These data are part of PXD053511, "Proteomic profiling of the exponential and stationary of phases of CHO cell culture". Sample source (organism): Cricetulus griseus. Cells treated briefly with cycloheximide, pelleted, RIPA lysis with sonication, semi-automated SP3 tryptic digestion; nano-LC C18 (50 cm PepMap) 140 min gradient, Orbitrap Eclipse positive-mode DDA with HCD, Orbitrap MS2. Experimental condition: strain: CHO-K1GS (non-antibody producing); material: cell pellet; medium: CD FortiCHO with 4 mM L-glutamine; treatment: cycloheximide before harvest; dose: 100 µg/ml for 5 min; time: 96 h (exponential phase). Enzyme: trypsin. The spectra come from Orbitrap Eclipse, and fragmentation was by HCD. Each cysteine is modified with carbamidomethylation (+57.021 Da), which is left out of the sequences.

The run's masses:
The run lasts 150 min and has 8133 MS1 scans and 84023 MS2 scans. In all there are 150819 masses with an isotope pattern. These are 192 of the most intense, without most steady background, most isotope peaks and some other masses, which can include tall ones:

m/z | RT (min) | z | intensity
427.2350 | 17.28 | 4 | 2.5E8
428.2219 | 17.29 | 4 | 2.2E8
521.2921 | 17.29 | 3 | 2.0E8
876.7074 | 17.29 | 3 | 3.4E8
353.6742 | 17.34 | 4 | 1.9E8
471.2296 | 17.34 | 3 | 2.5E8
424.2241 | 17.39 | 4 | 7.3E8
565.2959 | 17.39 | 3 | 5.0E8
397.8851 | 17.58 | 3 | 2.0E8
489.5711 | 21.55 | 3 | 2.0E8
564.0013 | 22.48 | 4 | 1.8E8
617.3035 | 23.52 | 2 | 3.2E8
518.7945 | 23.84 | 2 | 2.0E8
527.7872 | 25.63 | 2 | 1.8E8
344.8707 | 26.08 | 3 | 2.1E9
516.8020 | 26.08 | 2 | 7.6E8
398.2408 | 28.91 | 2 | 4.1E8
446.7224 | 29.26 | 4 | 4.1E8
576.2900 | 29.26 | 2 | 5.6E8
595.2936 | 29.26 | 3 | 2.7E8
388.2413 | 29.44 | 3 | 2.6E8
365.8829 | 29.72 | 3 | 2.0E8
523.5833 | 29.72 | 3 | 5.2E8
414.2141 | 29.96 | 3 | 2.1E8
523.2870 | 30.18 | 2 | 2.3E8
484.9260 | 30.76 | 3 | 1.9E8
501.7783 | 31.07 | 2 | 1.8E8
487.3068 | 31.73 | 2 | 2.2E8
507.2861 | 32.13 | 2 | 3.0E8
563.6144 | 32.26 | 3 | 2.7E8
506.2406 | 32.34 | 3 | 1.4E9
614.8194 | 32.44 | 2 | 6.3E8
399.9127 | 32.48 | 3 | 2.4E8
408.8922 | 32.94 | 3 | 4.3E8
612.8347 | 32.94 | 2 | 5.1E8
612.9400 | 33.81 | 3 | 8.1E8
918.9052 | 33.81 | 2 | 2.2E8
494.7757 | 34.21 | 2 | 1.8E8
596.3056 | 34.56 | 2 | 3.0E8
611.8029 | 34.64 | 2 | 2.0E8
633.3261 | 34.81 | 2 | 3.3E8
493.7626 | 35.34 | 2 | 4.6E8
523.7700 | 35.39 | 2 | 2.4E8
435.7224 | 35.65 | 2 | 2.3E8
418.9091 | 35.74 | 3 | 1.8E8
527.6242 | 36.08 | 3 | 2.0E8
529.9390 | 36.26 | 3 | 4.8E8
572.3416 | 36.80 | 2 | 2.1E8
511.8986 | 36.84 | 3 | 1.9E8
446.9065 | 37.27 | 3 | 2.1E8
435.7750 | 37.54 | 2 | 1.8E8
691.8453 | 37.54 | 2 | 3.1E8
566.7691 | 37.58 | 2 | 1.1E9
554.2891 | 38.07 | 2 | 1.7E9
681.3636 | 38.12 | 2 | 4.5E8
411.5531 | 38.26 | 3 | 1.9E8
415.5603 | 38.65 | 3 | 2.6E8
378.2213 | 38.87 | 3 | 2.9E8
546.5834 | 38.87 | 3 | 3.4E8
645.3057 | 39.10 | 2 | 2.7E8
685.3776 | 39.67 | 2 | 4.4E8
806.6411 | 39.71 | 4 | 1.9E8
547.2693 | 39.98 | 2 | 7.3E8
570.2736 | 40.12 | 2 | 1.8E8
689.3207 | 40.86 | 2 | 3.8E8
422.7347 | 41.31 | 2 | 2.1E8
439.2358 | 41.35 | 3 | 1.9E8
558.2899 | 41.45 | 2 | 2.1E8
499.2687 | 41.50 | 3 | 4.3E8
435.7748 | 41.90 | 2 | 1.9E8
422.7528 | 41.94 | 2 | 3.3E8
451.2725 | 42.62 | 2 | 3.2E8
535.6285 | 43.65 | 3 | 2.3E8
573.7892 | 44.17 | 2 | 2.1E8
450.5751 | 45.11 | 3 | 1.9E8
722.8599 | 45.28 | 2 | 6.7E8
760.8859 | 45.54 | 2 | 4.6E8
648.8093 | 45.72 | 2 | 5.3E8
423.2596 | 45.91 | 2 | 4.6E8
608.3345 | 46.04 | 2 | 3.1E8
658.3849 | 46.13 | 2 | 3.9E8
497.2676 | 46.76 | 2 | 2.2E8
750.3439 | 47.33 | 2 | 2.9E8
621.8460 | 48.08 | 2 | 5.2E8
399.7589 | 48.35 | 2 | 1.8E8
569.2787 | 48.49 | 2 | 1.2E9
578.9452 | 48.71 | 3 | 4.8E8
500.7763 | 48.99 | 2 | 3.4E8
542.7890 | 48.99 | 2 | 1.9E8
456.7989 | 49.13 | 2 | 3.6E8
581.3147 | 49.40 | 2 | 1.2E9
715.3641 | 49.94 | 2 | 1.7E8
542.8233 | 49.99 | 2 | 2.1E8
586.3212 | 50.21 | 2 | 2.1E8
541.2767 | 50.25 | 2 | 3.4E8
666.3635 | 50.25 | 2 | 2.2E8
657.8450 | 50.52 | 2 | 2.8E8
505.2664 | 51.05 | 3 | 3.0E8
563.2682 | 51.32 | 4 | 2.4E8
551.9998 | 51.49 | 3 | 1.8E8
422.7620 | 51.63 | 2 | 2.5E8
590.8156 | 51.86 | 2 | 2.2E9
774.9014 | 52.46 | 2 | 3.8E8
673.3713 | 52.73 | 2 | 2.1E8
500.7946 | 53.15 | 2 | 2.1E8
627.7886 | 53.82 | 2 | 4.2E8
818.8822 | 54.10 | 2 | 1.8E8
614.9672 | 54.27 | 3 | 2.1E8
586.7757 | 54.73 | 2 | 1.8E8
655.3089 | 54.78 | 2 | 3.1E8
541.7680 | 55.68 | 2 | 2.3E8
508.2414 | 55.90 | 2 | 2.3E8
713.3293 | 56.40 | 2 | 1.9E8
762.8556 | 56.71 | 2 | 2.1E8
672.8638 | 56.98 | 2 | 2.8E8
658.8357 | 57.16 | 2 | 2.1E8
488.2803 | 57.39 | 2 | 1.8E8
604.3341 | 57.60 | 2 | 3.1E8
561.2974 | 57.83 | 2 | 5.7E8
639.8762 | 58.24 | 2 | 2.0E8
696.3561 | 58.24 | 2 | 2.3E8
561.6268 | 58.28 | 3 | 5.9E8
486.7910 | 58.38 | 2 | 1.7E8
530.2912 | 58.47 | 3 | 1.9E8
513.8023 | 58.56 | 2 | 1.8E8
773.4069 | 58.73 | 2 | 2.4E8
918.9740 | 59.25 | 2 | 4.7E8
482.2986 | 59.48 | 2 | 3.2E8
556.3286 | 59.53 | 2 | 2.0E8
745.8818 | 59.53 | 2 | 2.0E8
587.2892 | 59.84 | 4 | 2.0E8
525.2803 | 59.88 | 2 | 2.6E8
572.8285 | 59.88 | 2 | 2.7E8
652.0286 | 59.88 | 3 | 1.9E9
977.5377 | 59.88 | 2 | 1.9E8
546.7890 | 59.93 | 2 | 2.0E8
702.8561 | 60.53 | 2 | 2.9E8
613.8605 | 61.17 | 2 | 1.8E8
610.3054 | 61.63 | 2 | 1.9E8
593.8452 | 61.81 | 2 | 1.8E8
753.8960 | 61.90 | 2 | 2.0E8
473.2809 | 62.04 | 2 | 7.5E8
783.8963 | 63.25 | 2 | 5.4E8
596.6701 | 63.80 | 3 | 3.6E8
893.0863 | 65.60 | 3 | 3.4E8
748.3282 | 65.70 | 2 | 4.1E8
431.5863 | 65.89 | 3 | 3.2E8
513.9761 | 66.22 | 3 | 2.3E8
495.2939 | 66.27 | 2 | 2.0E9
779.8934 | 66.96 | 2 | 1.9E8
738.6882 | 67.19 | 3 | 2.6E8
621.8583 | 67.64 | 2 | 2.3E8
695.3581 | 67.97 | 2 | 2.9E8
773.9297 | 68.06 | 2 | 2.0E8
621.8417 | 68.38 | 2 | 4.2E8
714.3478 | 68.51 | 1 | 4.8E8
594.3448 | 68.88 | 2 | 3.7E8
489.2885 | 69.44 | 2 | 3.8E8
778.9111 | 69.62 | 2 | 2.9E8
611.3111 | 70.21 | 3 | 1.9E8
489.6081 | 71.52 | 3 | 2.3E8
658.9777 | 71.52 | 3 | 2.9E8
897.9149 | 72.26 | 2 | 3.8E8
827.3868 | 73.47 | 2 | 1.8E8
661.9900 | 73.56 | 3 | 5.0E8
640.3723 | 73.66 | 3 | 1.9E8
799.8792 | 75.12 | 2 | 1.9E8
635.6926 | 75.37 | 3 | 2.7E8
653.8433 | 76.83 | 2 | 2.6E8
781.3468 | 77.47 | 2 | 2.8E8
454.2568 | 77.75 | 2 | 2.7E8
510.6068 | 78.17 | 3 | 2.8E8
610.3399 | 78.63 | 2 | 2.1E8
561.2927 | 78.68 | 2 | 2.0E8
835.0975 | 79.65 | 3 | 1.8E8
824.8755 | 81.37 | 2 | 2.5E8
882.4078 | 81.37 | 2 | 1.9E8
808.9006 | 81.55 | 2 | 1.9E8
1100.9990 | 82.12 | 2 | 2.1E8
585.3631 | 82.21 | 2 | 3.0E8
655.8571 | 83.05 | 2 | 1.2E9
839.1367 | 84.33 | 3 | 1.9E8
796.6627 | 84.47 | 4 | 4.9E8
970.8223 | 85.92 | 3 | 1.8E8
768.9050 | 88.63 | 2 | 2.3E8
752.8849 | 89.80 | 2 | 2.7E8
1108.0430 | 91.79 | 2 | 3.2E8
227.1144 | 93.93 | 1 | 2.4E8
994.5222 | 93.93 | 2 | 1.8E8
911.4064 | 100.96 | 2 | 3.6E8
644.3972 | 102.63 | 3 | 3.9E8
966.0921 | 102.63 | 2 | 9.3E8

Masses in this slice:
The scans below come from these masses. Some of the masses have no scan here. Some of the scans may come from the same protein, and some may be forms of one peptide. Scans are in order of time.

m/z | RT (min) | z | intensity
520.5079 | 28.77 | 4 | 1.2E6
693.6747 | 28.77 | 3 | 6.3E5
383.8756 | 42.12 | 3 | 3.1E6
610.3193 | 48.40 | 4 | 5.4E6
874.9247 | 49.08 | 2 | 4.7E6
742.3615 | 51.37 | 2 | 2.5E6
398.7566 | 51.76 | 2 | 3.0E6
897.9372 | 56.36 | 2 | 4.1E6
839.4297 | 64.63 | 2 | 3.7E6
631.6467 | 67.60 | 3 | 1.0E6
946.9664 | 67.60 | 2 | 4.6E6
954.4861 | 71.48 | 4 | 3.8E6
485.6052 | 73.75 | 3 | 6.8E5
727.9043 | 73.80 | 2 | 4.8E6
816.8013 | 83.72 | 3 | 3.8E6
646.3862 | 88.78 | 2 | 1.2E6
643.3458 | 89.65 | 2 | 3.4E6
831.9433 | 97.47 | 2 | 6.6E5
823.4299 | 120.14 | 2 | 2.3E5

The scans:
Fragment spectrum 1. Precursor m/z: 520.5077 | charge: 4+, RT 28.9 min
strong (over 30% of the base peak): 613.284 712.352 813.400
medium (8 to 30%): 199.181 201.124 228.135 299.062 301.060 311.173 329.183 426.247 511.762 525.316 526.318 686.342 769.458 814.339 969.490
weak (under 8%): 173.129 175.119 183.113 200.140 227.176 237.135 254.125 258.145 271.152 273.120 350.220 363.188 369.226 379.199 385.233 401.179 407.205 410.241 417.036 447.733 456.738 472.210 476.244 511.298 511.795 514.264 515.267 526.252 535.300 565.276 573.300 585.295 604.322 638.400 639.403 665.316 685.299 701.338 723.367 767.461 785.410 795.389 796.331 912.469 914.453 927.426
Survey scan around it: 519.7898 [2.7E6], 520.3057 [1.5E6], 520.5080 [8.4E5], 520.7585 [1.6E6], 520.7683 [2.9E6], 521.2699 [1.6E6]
Leading candidate: VHIQGSQAESQEVTICHR
Estimated confidence: fairly high
Competing matches: none
Peak identities:
| m/z | ion |
|---|---|
| 175.119 | y_1 |
| 237.135 | b_2 |
| 350.220 | b_3 |
| 472.210 | y_3 |
| 535.300 | b_5 |
| 565.276 | y_9(2+) |
| 585.295 | y_4 |
| 604.322 | b_6-18 |
| 665.316 | y_11(2+) |
| 686.342 | y_5 |
| 785.410 | y_6 |
| 914.453 | y_7 |
Probably co-isolated: AGVTVSYSEK, 2+, precursor 520.77. Ions: b_3 228.135, b_4 329.183, y_3 363.188, y_4 526.252, y_5 613.284, y_6 712.352, y_7 813.400, y_8 912.469, y_9 969.490

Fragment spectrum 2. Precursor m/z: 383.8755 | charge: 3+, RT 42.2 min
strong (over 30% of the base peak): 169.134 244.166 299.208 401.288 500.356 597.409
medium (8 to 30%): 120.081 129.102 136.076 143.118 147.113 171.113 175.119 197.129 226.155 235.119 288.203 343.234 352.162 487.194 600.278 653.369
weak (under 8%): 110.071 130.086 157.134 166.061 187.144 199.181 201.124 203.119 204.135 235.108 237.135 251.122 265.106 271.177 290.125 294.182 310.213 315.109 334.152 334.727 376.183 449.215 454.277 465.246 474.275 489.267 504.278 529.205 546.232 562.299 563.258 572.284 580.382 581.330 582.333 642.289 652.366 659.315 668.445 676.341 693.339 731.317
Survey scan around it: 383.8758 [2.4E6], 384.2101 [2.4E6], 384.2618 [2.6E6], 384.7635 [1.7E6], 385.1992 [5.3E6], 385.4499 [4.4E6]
Leading candidate: NPHVDLMVPK
Estimated confidence: high
Competing matches: none
Peak identities:
| m/z | ion |
|---|---|
| 110.071 | imm H |
| 129.102 | y_1-18 |
| 130.086 | y_1-17 |
| 147.113 | y_1 |
| 226.155 | y_2-18 |
| 244.166 | y_2 |
| 294.182 | y_5(2+) |
| 343.234 | y_3 |
| 474.275 | y_4 |
| 546.232 | b_5-17 |
| 563.258 | b_5 |
| 659.315 | b_6-17 |
| 676.341 | b_6 |
Probably co-isolated: VAPVLIR, 2+, precursor 384.26. Ions: b_2 171.113, y_1 175.119, y_2 288.203, y_3 401.288, y_4 500.356, y_5 597.409, y_6 668.445

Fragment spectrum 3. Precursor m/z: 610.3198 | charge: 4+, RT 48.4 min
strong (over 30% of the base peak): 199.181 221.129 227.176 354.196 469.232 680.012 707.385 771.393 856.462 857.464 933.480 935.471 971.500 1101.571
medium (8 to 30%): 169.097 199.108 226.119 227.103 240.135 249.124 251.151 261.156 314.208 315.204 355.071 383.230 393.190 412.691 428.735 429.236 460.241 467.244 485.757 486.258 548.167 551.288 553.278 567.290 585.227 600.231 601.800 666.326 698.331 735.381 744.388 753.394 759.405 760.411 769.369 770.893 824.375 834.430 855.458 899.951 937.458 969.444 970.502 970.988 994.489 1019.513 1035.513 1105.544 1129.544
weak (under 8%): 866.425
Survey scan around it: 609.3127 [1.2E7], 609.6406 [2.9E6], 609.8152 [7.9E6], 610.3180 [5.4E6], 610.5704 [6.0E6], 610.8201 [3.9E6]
Leading candidate: LLSSPAAMSQTHLPAPEPGTHPAK
Estimated confidence: fairly high
Competing matches: none
Peak identities:
| m/z | ion |
|---|---|
| 169.097 | int(PA) |
| 199.108 | int(PE-28) |
| 199.181 | a_2 |
| 227.103 | int(PE) |
| 227.176 | b_2 |
| 240.135 | int(PAA) |
| 251.151 | int(HL) |
| 314.208 | b_3 |
| 315.204 | y_3 |
| 354.196 | y_7(2+) |
| 383.230 | b_4-18 |
| 393.190 | int(PGTH) |
| 467.244 | y_9(2+) |
| 551.288 | y_11(2+) |
| 680.012 | y_20(3+) |
| 707.385 | y_7 |
| 744.388 | b_15-18(2+) |
| 753.394 | b_15(2+) |
| 834.430 | y_16(2+) |
| 899.951 | y_17(2+) |
| 933.480 | y_9 |
| 935.471 | y_18(2+) |
| 970.988 | y_19(2+) |
| 1019.513 | y_20(2+) |
| 1101.571 | y_11 |

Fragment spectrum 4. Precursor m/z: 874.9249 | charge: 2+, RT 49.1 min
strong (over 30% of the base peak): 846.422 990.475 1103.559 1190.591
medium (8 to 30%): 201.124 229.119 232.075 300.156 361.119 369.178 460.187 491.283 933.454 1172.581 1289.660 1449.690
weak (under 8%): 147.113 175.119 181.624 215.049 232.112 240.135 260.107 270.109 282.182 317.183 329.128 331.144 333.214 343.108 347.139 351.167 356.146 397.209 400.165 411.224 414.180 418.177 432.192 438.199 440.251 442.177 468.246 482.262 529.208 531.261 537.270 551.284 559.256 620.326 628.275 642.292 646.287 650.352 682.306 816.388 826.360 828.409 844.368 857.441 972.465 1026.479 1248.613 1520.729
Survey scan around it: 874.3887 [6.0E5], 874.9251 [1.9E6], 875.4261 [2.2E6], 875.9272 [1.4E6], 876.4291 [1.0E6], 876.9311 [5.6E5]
Leading candidate: VEACVSLGSPEEGTSVK
Estimated confidence: high
Competing matches: none
Peak identities:
| m/z | ion |
|---|---|
| 147.113 | y_1 |
| 201.124 | a_2 |
| 229.119 | b_2 |
| 232.075 | int(AC) |
| 232.112 | int(CV-28) |
| 260.107 | int(CV) |
| 300.156 | b_3 |
| 329.128 | int(CVS-18) |
| 331.144 | int(ACV) |
| 333.214 | y_3 |
| 343.108 | int(EAC-18) |
| 347.139 | int(CVS) |
| 356.146 | int(PEE) |
| 361.119 | int(EAC) |
| 418.177 | int(ACVS) |
| 432.192 | a_4 |
| 442.177 | b_4-18 |
| 460.187 | b_4 |
| 491.283 | y_5 |
| 531.261 | a_5 |
| 559.256 | b_5 |
| 620.326 | y_6 |
| 628.275 | b_6-18 |
| 646.287 | b_6 |
| 816.388 | b_8 |
| 828.409 | y_8-18 |
| 846.422 | y_8 |
| 933.454 | y_9 |
| 972.465 | y_10-18 |
| 990.475 | y_10 |
| 1103.559 | y_11 |
| 1172.581 | y_12-18 |
| 1190.591 | y_12 |
| 1289.660 | y_13 |
| 1449.690 | y_14 |
| 1520.729 | y_15 |

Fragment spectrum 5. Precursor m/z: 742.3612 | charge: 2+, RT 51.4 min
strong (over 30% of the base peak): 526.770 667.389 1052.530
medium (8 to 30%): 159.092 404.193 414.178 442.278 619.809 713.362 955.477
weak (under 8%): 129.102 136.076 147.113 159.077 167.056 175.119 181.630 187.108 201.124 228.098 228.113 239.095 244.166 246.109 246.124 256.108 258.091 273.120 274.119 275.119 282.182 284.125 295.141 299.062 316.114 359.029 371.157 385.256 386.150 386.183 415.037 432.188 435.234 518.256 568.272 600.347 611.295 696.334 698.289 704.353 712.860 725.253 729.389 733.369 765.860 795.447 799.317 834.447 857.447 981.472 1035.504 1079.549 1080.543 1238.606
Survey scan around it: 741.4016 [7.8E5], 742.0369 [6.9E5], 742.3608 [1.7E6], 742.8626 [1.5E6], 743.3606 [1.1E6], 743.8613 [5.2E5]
Leading candidate: TGSWPCQPQGPLR
Estimated confidence: high
Competing matches: none
Peak identities:
| m/z | ion |
|---|---|
| 159.077 | b_2 |
| 159.092 | imm W |
| 175.119 | y_1 |
| 228.098 | b_3-18 |
| 246.109 | b_3 |
| 246.124 | int(SW-28) |
| 256.108 | int(SW-18) |
| 258.091 | int(PC) |
| 274.119 | int(SW) |
| 385.256 | y_3 |
| 386.150 | int(PCQ) |
| 404.193 | a_4 |
| 414.178 | b_4-18 |
| 432.188 | b_4 |
| 442.278 | y_4 |
| 518.256 | y_9-17(2+) |
| 526.770 | y_9(2+) |
| 611.295 | y_10-17(2+) |
| 619.809 | y_10(2+) |
| 667.389 | y_6 |
| 795.447 | y_7 |
| 799.317 | b_7-18 |
| 955.477 | y_8 |
| 1035.504 | y_9-17 |
| 1052.530 | y_9 |
| 1238.606 | y_10 |

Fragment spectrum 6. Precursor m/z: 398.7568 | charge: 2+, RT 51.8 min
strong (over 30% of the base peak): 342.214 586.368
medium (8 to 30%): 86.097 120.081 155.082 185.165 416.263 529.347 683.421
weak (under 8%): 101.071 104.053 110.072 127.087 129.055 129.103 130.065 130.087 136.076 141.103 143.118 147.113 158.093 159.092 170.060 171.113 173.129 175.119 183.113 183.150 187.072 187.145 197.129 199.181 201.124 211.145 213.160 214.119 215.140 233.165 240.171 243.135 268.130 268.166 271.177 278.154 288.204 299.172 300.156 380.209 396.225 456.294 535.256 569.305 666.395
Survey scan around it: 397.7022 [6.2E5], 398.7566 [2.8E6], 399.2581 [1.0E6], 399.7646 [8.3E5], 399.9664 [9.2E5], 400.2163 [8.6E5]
Leading candidate: LPGIQLR
Estimated confidence: high
Competing matches: none
Peak identities:
| m/z | ion |
|---|---|
| 86.097 | imm L/I |
| 101.071 | imm Q |
| 127.087 | int(PG-28) |
| 143.118 | int(GI-28) |
| 155.082 | int(PG) |
| 158.093 | y_1-17 |
| 171.113 | int(GI) |
| 175.119 | y_1 |
| 183.150 | a_2 |
| 211.145 | b_2 |
| 240.171 | a_3 |
| 268.166 | b_3 |
| 271.177 | y_2-17 |
| 288.204 | y_2 |
| 299.172 | int(GIQ) |
| 342.214 | y_6(2+) |
| 396.225 | int(PGIQ) |
| 416.263 | y_3 |
| 529.347 | y_4 |
| 586.368 | y_5 |
| 666.395 | y_6-17 |
| 683.421 | y_6 |

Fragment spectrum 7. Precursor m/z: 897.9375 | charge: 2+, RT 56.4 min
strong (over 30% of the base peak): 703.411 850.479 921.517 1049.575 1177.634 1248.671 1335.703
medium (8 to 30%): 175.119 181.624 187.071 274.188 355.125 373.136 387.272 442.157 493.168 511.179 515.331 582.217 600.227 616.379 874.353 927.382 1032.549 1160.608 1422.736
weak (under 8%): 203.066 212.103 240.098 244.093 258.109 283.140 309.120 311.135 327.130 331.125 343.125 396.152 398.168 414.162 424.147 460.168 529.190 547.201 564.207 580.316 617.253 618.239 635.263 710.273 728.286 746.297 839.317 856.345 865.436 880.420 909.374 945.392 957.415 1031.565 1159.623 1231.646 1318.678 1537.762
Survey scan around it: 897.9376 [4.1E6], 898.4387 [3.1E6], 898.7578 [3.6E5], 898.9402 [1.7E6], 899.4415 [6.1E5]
Leading candidate: EGADSSAQQAFSTQIVR
Estimated confidence: high
Competing matches: none
Peak identities:
| m/z | ion |
|---|---|
| 175.119 | y_1 |
| 187.071 | b_2 |
| 203.066 | int(DS) |
| 240.098 | b_3-18 |
| 244.093 | int(GAD) |
| 258.109 | b_3 |
| 274.188 | y_2 |
| 331.125 | int(GADS) |
| 355.125 | b_4-18 |
| 373.136 | b_4 |
| 387.272 | y_3 |
| 442.157 | b_5-18 |
| 460.168 | b_5 |
| 515.331 | y_4 |
| 529.190 | b_6-18 |
| 547.201 | b_6 |
| 580.316 | y_10-18(2+) |
| 600.227 | b_7-18 |
| 616.379 | y_5 |
| 618.239 | b_7 |
| 703.411 | y_6 |
| 728.286 | b_8-18 |
| 746.297 | b_8 |
| 850.479 | y_7 |
| 856.345 | b_9-18 |
| 874.353 | b_9 |
| 921.517 | y_8 |
| 927.382 | b_10-18 |
| 945.392 | b_10 |
| 1031.565 | y_9-18 |
| 1032.549 | y_9-17 |
| 1049.575 | y_9 |
| 1159.623 | y_10-18 |
| 1160.608 | y_10-17 |
| 1177.634 | y_10 |
| 1231.646 | y_11-17 |
| 1248.671 | y_11 |
| 1318.678 | y_12-17 |
| 1335.703 | y_12 |
| 1422.736 | y_13 |
| 1537.762 | y_14 |

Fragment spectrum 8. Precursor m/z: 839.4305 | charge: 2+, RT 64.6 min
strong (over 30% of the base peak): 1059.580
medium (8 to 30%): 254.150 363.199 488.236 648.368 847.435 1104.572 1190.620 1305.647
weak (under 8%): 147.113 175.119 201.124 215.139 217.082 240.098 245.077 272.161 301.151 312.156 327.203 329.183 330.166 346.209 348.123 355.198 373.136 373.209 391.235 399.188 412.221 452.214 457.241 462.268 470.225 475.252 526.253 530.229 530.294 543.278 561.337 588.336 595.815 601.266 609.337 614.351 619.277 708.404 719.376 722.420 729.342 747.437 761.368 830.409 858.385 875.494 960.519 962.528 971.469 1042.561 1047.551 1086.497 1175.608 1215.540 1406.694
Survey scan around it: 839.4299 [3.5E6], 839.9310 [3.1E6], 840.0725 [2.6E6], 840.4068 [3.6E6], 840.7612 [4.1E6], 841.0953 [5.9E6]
Leading candidate: ASLTDMPSQVSVVSTR
Estimated confidence: high
Competing matches: none
Peak identities:
| m/z | ion |
|---|---|
| 175.119 | y_1 |
| 201.124 | int(SL) |
| 215.139 | int(LT) |
| 217.082 | int(TD) |
| 254.150 | b_3-18 |
| 272.161 | b_3 |
| 312.156 | int(LTD-18) |
| 330.166 | int(LTD) |
| 348.123 | int(TDM) |
| 355.198 | b_4-18 |
| 363.199 | y_3 |
| 373.209 | b_4 |
| 412.221 | int(PSQV) |
| 462.268 | y_4 |
| 470.225 | b_5-18 |
| 488.236 | b_5 |
| 530.294 | y_10(2+) |
| 561.337 | y_5 |
| 595.815 | y_11(2+) |
| 601.266 | b_6-18 |
| 619.277 | b_6 |
| 648.368 | y_6 |
| 747.437 | y_7 |
| 875.494 | y_8 |
| 962.528 | y_9 |
| 1042.561 | y_10-17 |
| 1059.580 | y_10 |
| 1190.620 | y_11 |
| 1305.647 | y_12 |
| 1406.694 | y_13 |
Probably co-isolated: VKDQEEELDEQAGSIQMLEQAK, 3+, precursor 840.07. Ions: y_1 147.113, y_3 346.209, y_4 475.252, y_5 588.336, y_6 719.376, b_6 729.342, y_7 847.435, b_7 858.385, y_8 960.519, b_8 971.469, y_9 1047.551, b_9 1086.497, y_10 1104.572, y_11 1175.608, b_10 1215.540

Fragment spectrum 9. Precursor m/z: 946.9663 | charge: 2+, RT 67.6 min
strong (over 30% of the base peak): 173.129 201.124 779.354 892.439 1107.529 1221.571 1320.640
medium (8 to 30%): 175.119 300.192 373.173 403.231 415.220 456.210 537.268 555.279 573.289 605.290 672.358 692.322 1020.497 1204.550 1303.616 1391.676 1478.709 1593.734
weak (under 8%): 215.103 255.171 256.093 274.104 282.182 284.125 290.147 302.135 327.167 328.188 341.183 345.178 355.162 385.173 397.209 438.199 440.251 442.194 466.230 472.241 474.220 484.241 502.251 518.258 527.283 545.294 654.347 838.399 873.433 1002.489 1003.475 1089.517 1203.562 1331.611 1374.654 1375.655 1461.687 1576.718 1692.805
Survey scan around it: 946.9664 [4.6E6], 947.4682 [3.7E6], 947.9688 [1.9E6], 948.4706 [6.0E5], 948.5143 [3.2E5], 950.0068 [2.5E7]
Leading candidate: SLVDSAVNSQLSSSDLDR
Estimated confidence: high
Competing matches: none
Peak identities:
| m/z | ion |
|---|---|
| 173.129 | a_2 |
| 175.119 | y_1 |
| 201.124 | b_2 |
| 215.103 | int(VD) |
| 256.093 | int(DSA-18) |
| 274.104 | int(DSA) |
| 282.182 | b_3-18 |
| 284.125 | int(VDS-18) |
| 290.147 | y_2 |
| 300.192 | b_3 |
| 302.135 | int(VDS) |
| 328.188 | int(LVD) |
| 373.173 | int(VDSA) |
| 397.209 | b_4-18 |
| 403.231 | y_3 |
| 415.220 | b_4 |
| 484.241 | b_5-18 |
| 502.251 | b_5 |
| 518.258 | y_4 |
| 545.294 | a_6 |
| 555.279 | b_6-18 |
| 573.289 | b_6 |
| 605.290 | y_5 |
| 654.347 | b_7-18 |
| 672.358 | b_7 |
| 692.322 | y_6 |
| 779.354 | y_7 |
| 838.399 | y_16-17(2+) |
| 873.433 | b_9 |
| 892.439 | y_8 |
| 1002.489 | y_9-18 |
| 1003.475 | y_9-17 |
| 1020.497 | y_9 |
| 1089.517 | y_10-18 |
| 1107.529 | y_10 |
| 1203.562 | y_11-18 |
| 1204.550 | y_11-17 |
| 1221.571 | y_11 |
| 1303.616 | y_12-17 |
| 1320.640 | y_12 |
| 1374.654 | y_13-17 |
| 1375.655 | y_13-17 iso1 |
| 1391.676 | y_13 |
| 1461.687 | y_14-17 |
| 1478.709 | y_14 |
| 1576.718 | y_15-17 |
| 1593.734 | y_15 |
| 1692.805 | y_16 |

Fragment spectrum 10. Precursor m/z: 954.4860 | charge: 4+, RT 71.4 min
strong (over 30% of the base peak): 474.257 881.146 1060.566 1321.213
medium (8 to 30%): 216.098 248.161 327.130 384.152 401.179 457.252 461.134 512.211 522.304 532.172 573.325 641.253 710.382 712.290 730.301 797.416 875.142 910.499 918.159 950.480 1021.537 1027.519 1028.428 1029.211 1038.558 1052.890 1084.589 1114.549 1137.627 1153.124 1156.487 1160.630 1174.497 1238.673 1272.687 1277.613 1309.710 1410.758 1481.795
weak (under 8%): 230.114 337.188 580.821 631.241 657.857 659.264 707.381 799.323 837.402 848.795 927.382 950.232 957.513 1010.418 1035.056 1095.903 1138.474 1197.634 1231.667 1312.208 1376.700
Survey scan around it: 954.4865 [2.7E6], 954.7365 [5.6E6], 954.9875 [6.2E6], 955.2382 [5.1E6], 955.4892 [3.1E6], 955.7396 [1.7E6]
Leading candidate: EGTGGQEASQTQPPAAGKPLEAEVATATVQLSHVPETK
Estimated confidence: high
Competing matches: none
Peak identities:
| m/z | ion |
|---|---|
| 216.098 | int(SQ) |
| 230.114 | int(QT) |
| 248.161 | y_2 |
| 327.130 | b_4-18 |
| 337.188 | int(PPAA) |
| 384.152 | b_5-18 |
| 474.257 | y_4 |
| 512.211 | b_6-18 |
| 522.304 | int(PPAAGK) |
| 573.325 | y_5 |
| 641.253 | b_7-18 |
| 659.264 | b_7 |
| 707.381 | y_20(3+) |
| 710.382 | y_6 |
| 712.290 | b_8-18 |
| 730.301 | b_8 |
| 797.416 | y_7 |
| 799.323 | b_9-18 |
| 848.795 | y_25(3+) |
| 881.146 | y_26(3+) |
| 910.499 | y_8 |
| 927.382 | b_10-18 |
| 950.232 | precursor-17(4+) |
| 950.480 | precursor-17(4+) iso1 |
| 957.513 | y_28(3+) |
| 1021.537 | y_9-17 |
| 1028.428 | b_11-18 |
| 1029.211 | y_30(3+) |
| 1038.558 | y_9 |
| 1052.890 | y_31(3+) |
| 1060.566 | y_20(2+) |
| 1095.903 | y_32(3+) |
| 1114.549 | b_34(3+) |
| 1137.627 | y_10 |
| 1153.124 | y_22(2+) |
| 1156.487 | b_12-18 |
| 1174.497 | b_12 |
| 1238.673 | y_11 |
| 1272.687 | y_25(2+) |
| 1309.710 | y_12 |
| 1312.208 | y_26-18(2+) |
| 1321.213 | y_26(2+) |
| 1410.758 | y_13 |
| 1481.795 | y_14 |

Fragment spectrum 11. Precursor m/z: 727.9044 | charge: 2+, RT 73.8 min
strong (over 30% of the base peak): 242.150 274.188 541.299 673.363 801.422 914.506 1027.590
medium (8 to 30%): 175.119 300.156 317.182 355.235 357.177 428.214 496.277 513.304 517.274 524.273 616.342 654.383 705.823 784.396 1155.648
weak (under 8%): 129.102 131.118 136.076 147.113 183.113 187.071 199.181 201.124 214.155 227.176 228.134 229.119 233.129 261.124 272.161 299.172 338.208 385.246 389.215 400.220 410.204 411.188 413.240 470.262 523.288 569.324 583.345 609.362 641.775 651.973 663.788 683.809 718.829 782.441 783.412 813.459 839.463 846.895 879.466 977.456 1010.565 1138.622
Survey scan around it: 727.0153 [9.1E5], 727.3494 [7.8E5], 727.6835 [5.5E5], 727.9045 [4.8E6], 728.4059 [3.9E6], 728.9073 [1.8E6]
Leading candidate: ADLQLLQGVQDVR
Estimated confidence: high
Competing matches: none
Peak identities:
| m/z | ion |
|---|---|
| 175.119 | y_1 |
| 187.071 | b_2 |
| 199.181 | int(LL-28) |
| 201.124 | int(DL-28) |
| 214.155 | int(LQ-28) |
| 227.176 | int(LL) |
| 228.134 | int(VQ) |
| 229.119 | int(DL) |
| 242.150 | int(LQ) |
| 272.161 | a_3 |
| 274.188 | y_2 |
| 299.172 | int(LQG) |
| 300.156 | b_3 |
| 355.235 | int(LQL) |
| 357.177 | int(DLQ) |
| 389.215 | y_3 |
| 400.220 | a_4 |
| 410.204 | b_4-18 |
| 411.188 | b_4-17 |
| 428.214 | b_4 |
| 470.262 | int(DLQL) |
| 513.304 | a_5 |
| 517.274 | y_4 |
| 523.288 | b_5-18 |
| 524.273 | b_5-17 |
| 541.299 | b_5 |
| 569.324 | y_10-18(2+) |
| 616.342 | y_5 |
| 654.383 | b_6 |
| 673.363 | y_6 |
| 782.441 | b_7 |
| 783.412 | y_7-18 |
| 784.396 | y_7-17 |
| 801.422 | y_7 |
| 839.463 | b_8 |
| 914.506 | y_8 |
| 1010.565 | y_9-17 |
| 1027.590 | y_9 |
| 1138.622 | y_10-17 |
| 1155.648 | y_10 |

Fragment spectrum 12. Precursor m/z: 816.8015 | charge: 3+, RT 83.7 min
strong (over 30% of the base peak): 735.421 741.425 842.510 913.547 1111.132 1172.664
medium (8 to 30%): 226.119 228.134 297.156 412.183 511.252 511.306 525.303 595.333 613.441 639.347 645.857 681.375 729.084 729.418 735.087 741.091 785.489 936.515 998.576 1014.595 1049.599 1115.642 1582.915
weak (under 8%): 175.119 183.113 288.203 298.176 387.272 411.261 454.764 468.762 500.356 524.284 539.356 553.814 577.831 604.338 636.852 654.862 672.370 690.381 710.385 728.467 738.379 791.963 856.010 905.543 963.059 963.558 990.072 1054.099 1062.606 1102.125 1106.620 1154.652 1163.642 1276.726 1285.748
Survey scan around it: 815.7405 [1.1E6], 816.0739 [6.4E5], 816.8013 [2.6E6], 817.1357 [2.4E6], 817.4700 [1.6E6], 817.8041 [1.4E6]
Leading candidate: AGVPQADVKPSLIGTTAGGDLLVLR
Estimated confidence: high
Competing matches: none
Peak identities:
| m/z | ion |
|---|---|
| 175.119 | y_1 |
| 226.119 | int(PQ) |
| 228.134 | b_3 |
| 288.203 | y_2 |
| 297.156 | int(PQA) |
| 298.176 | int(PSL) |
| 387.272 | y_3 |
| 411.261 | int(PSLI) |
| 412.183 | int(PQAD) |
| 500.356 | y_4 |
| 511.252 | int(PQADV) |
| 524.284 | b_6 |
| 577.831 | y_12-18(2+) |
| 613.441 | y_5 |
| 639.347 | int(PQADVK) |
| 710.385 | a_8 |
| 728.467 | y_6 |
| 738.379 | b_8 |
| 741.091 | y_22(3+) |
| 741.425 | y_22(3+) iso1 |
| 785.489 | y_7 |
| 791.963 | y_16(2+) |
| 842.510 | y_8 |
| 856.010 | y_17(2+) |
| 905.543 | y_18(2+) |
| 913.547 | y_9 |
| 963.059 | y_19(2+) |
| 963.558 | y_19(2+) iso1 |
| 990.072 | y_20-17(2+) |
| 998.576 | y_20(2+) |
| 1014.595 | y_10 |
| 1054.099 | y_21-17(2+) |
| 1062.606 | y_21(2+) |
| 1102.125 | y_22-18(2+) |
| 1111.132 | y_22(2+) |
| 1115.642 | y_11 |
| 1154.652 | y_12-18 |
| 1163.642 | b_12 |
| 1172.664 | y_12 |
| 1276.726 | b_13 |
| 1285.748 | y_13 |
| 1582.915 | y_16 |

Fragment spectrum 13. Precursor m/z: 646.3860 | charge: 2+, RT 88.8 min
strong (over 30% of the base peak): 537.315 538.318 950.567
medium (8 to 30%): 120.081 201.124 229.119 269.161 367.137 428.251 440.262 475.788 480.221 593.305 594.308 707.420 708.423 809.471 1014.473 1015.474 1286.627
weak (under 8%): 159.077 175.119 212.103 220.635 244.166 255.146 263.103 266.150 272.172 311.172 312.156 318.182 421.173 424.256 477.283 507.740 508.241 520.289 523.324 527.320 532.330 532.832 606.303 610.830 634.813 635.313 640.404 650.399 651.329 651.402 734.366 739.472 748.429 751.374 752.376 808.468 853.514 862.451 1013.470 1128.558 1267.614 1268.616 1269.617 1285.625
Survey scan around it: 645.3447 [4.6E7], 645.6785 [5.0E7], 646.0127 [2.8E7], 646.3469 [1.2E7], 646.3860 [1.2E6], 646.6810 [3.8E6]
Leading candidate: DLLPNVLVPSPK
Estimated confidence: high
Competing matches: none
Peak identities:
| m/z | ion |
|---|---|
| 201.124 | a_2 |
| 229.119 | b_2 |
| 244.166 | y_2 |
| 311.172 | int(PNV) |
| 424.256 | int(LPNV) |
| 428.251 | y_4 |
| 475.788 | y_9(2+) |
| 523.324 | y_10-18(2+) |
| 527.320 | y_5 |
| 532.330 | y_10(2+) |
| 532.832 | y_10(2+) iso1 |
| 640.404 | y_6 |
| 739.472 | y_7 |
| 748.429 | b_7-17 |
| 853.514 | y_8 |
| 950.567 | y_9 |
Probably co-isolated: DNHLLGTFDLTGIPPAPR, 3+, precursor 645.34. Ions: y_1 175.119, y_2 272.172, b_3 367.137, y_4 440.262, b_4 480.221, y_5 537.315, b_5 593.305, y_6 650.399, y_7 707.420, b_7 751.374, y_8 808.468, b_9 1013.470

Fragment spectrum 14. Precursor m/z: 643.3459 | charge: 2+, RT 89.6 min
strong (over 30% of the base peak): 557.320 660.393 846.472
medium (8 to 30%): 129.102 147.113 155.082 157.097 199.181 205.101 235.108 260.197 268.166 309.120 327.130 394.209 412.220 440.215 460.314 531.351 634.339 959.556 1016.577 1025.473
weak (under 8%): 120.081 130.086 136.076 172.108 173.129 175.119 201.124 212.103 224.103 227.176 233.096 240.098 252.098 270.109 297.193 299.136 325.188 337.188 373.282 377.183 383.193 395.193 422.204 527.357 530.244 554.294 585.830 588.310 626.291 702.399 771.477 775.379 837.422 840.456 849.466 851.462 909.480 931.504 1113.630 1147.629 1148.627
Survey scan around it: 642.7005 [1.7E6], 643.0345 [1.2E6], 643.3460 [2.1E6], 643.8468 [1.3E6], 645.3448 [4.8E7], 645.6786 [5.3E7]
Leading candidate: DGPGLWEASLLK
Estimated confidence: high
Competing matches: none
Peak identities:
| m/z | ion |
|---|---|
| 129.102 | y_1-18 |
| 130.086 | y_1-17 |
| 147.113 | y_1 |
| 155.082 | int(GP) |
| 173.129 | int(SL-28) |
| 199.181 | int(LL-28) |
| 201.124 | int(SL) |
| 212.103 | int(GPG) |
| 227.176 | int(LL) |
| 252.098 | b_3-18 |
| 260.197 | y_2 |
| 268.166 | int(PGL) |
| 270.109 | b_3 |
| 299.136 | a_4 |
| 309.120 | b_4-18 |
| 325.188 | int(GPGL) |
| 327.130 | b_4 |
| 373.282 | y_3 |
| 412.220 | a_5 |
| 422.204 | b_5-18 |
| 440.215 | b_5 |
| 460.314 | y_4 |
| 531.351 | y_5 |
| 557.320 | y_10(2+) |
| 585.830 | y_11(2+) |
| 626.291 | b_6 |
| 634.339 | precursor-18(2+) |
| 660.393 | y_6 |
| 846.472 | y_7 |
| 959.556 | y_8 |
| 1016.577 | y_9 |
| 1113.630 | y_10 |

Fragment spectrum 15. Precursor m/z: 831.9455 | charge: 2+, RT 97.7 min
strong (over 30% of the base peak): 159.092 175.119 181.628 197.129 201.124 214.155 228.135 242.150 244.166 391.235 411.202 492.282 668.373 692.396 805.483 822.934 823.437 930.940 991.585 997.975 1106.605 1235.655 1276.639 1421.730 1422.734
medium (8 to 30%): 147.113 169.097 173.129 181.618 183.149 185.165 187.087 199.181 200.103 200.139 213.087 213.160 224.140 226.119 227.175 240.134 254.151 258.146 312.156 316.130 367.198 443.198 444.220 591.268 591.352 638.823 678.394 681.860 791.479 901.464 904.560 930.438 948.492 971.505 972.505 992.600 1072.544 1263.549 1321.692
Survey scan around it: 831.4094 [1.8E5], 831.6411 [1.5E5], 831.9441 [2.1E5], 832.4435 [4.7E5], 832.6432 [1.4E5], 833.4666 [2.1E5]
Leading candidate: QLWEDSVLTVTFPK
Estimated confidence: high
Competing matches: none
Peak identities:
| m/z | ion |
|---|---|
| 147.113 | y_1 |
| 159.092 | imm W |
| 173.129 | int(TV-28) |
| 185.165 | int(VL-28) |
| 201.124 | int(TV) |
| 213.160 | int(VL) |
| 214.155 | a_2 |
| 224.140 | b_2-18 |
| 242.150 | b_2 |
| 244.166 | y_2 |
| 316.130 | int(WE) |
| 391.235 | y_3 |
| 411.202 | b_3-17 |
| 492.282 | y_4 |
| 591.352 | y_5 |
| 692.396 | y_6 |
| 805.483 | y_7 |
| 822.934 | precursor-18(2+) |
| 823.437 | precursor-17(2+) |
| 904.560 | y_8 |
| 991.585 | y_9 |
| 1072.544 | b_9 |
| 1106.605 | y_10 |
| 1235.655 | y_11 |
| 1421.730 | y_12 |
| 1422.734 | y_12 iso1 |

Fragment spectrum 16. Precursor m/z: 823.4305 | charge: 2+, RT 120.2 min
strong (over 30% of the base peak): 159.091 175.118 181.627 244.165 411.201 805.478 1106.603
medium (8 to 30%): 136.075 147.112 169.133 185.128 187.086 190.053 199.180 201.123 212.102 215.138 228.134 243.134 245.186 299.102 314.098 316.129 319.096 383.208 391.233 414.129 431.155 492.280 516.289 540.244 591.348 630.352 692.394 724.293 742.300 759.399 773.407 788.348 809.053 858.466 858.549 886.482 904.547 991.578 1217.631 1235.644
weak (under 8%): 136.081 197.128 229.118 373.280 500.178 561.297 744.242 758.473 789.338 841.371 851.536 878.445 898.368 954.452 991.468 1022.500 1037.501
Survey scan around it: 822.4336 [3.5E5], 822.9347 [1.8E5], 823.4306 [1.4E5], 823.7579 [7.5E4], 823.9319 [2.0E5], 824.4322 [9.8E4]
Relative to scan 15, this peptide measures about 17.03 Da lighter. Recurring here: that scan's y_4, y_5, y_6, y_7, y_8, y_9, y_10 and y_11.
Leading candidate: [Gln->pyro-Glu]-QLWEDSVLTVTFPK
Estimated confidence: high
Competing matches: none
Peak identities:
| m/z | ion |
|---|---|
| 147.112 | y_1 |
| 159.091 | imm W |
| 197.128 | a_2 |
| 201.123 | int(TV) |
| 215.138 | int(LT) |
| 244.165 | y_2 |
| 316.129 | int(WE) |
| 383.208 | a_3 |
| 391.233 | y_3 |
| 411.201 | b_3 |
| 431.155 | int(WED) |
| 492.280 | y_4 |
| 540.244 | b_4 |
| 591.348 | y_5 |
| 692.394 | y_6 |
| 724.293 | b_6-18 |
| 742.300 | b_6 |
| 759.399 | y_13-17(2+) |
| 805.478 | y_7 |
| 841.371 | b_7 |
| 904.547 | y_8 |
| 954.452 | b_8 |
| 991.578 | y_9 |
| 1106.603 | y_10 |
| 1217.631 | y_11-18 |
| 1235.644 | y_11 |

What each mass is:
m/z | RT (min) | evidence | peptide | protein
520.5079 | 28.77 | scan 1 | VHIQGSQAESQEVTICHR | Ahnak2
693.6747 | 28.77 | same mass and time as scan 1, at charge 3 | VHIQGSQAESQEVTICHR | Ahnak2
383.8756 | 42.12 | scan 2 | NPHVDLMVPK | Ahnak2
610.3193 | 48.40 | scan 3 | LLSSPAAMSQTHLPAPEPGTHPAK | Ahnak2
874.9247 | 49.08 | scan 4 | VEACVSLGSPEEGTSVK | Ahnak2
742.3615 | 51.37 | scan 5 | TGSWPCQPQGPLR | Ahnak2
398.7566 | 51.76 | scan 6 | LPGIQLR | Ahnak2
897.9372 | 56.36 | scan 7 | EGADSSAQQAFSTQIVR | Ahnak2
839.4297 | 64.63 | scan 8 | ASLTDMPSQVSVVSTR | Ahnak2
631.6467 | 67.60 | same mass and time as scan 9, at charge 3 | SLVDSAVNSQLSSSDLDR | Ahnak2
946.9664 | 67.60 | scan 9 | SLVDSAVNSQLSSSDLDR | Ahnak2
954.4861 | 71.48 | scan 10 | EGTGGQEASQTQPPAAGKPLEAEVATATVQLSHVPETK | Ahnak2
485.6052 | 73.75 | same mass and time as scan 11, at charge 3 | ADLQLLQGVQDVR | Ahnak2
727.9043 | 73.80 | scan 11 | ADLQLLQGVQDVR | Ahnak2
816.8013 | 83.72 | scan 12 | AGVPQADVKPSLIGTTAGGDLLVLR | Ahnak2
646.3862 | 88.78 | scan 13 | DLLPNVLVPSPK | Ahnak2
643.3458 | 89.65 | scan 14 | DGPGLWEASLLK | Ahnak2
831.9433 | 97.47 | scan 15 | QLWEDSVLTVTFPK | Ahnak2
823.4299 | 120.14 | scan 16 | [Gln->pyro-Glu]-QLWEDSVLTVTFPK | Ahnak2

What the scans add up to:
- Scans 1, 2, 3, 4, 5, 6, 7, 8, 9, 10, 11, 12, 13, 14, 15 and 16: 15 peptides of Protein AHNAK2 isoform X2 (Ahnak2, A0A9J7FZR3). These scans cover residues 5242-5253, 5261-5270, 5378-5395, 5402-5408, 5492-5516, 5552-5564, 5645-5699, 5721-5744, 5785-5797, 5800-5829, 5868-5879, 5905-5922 and 5926-5942 of its 6223 residues.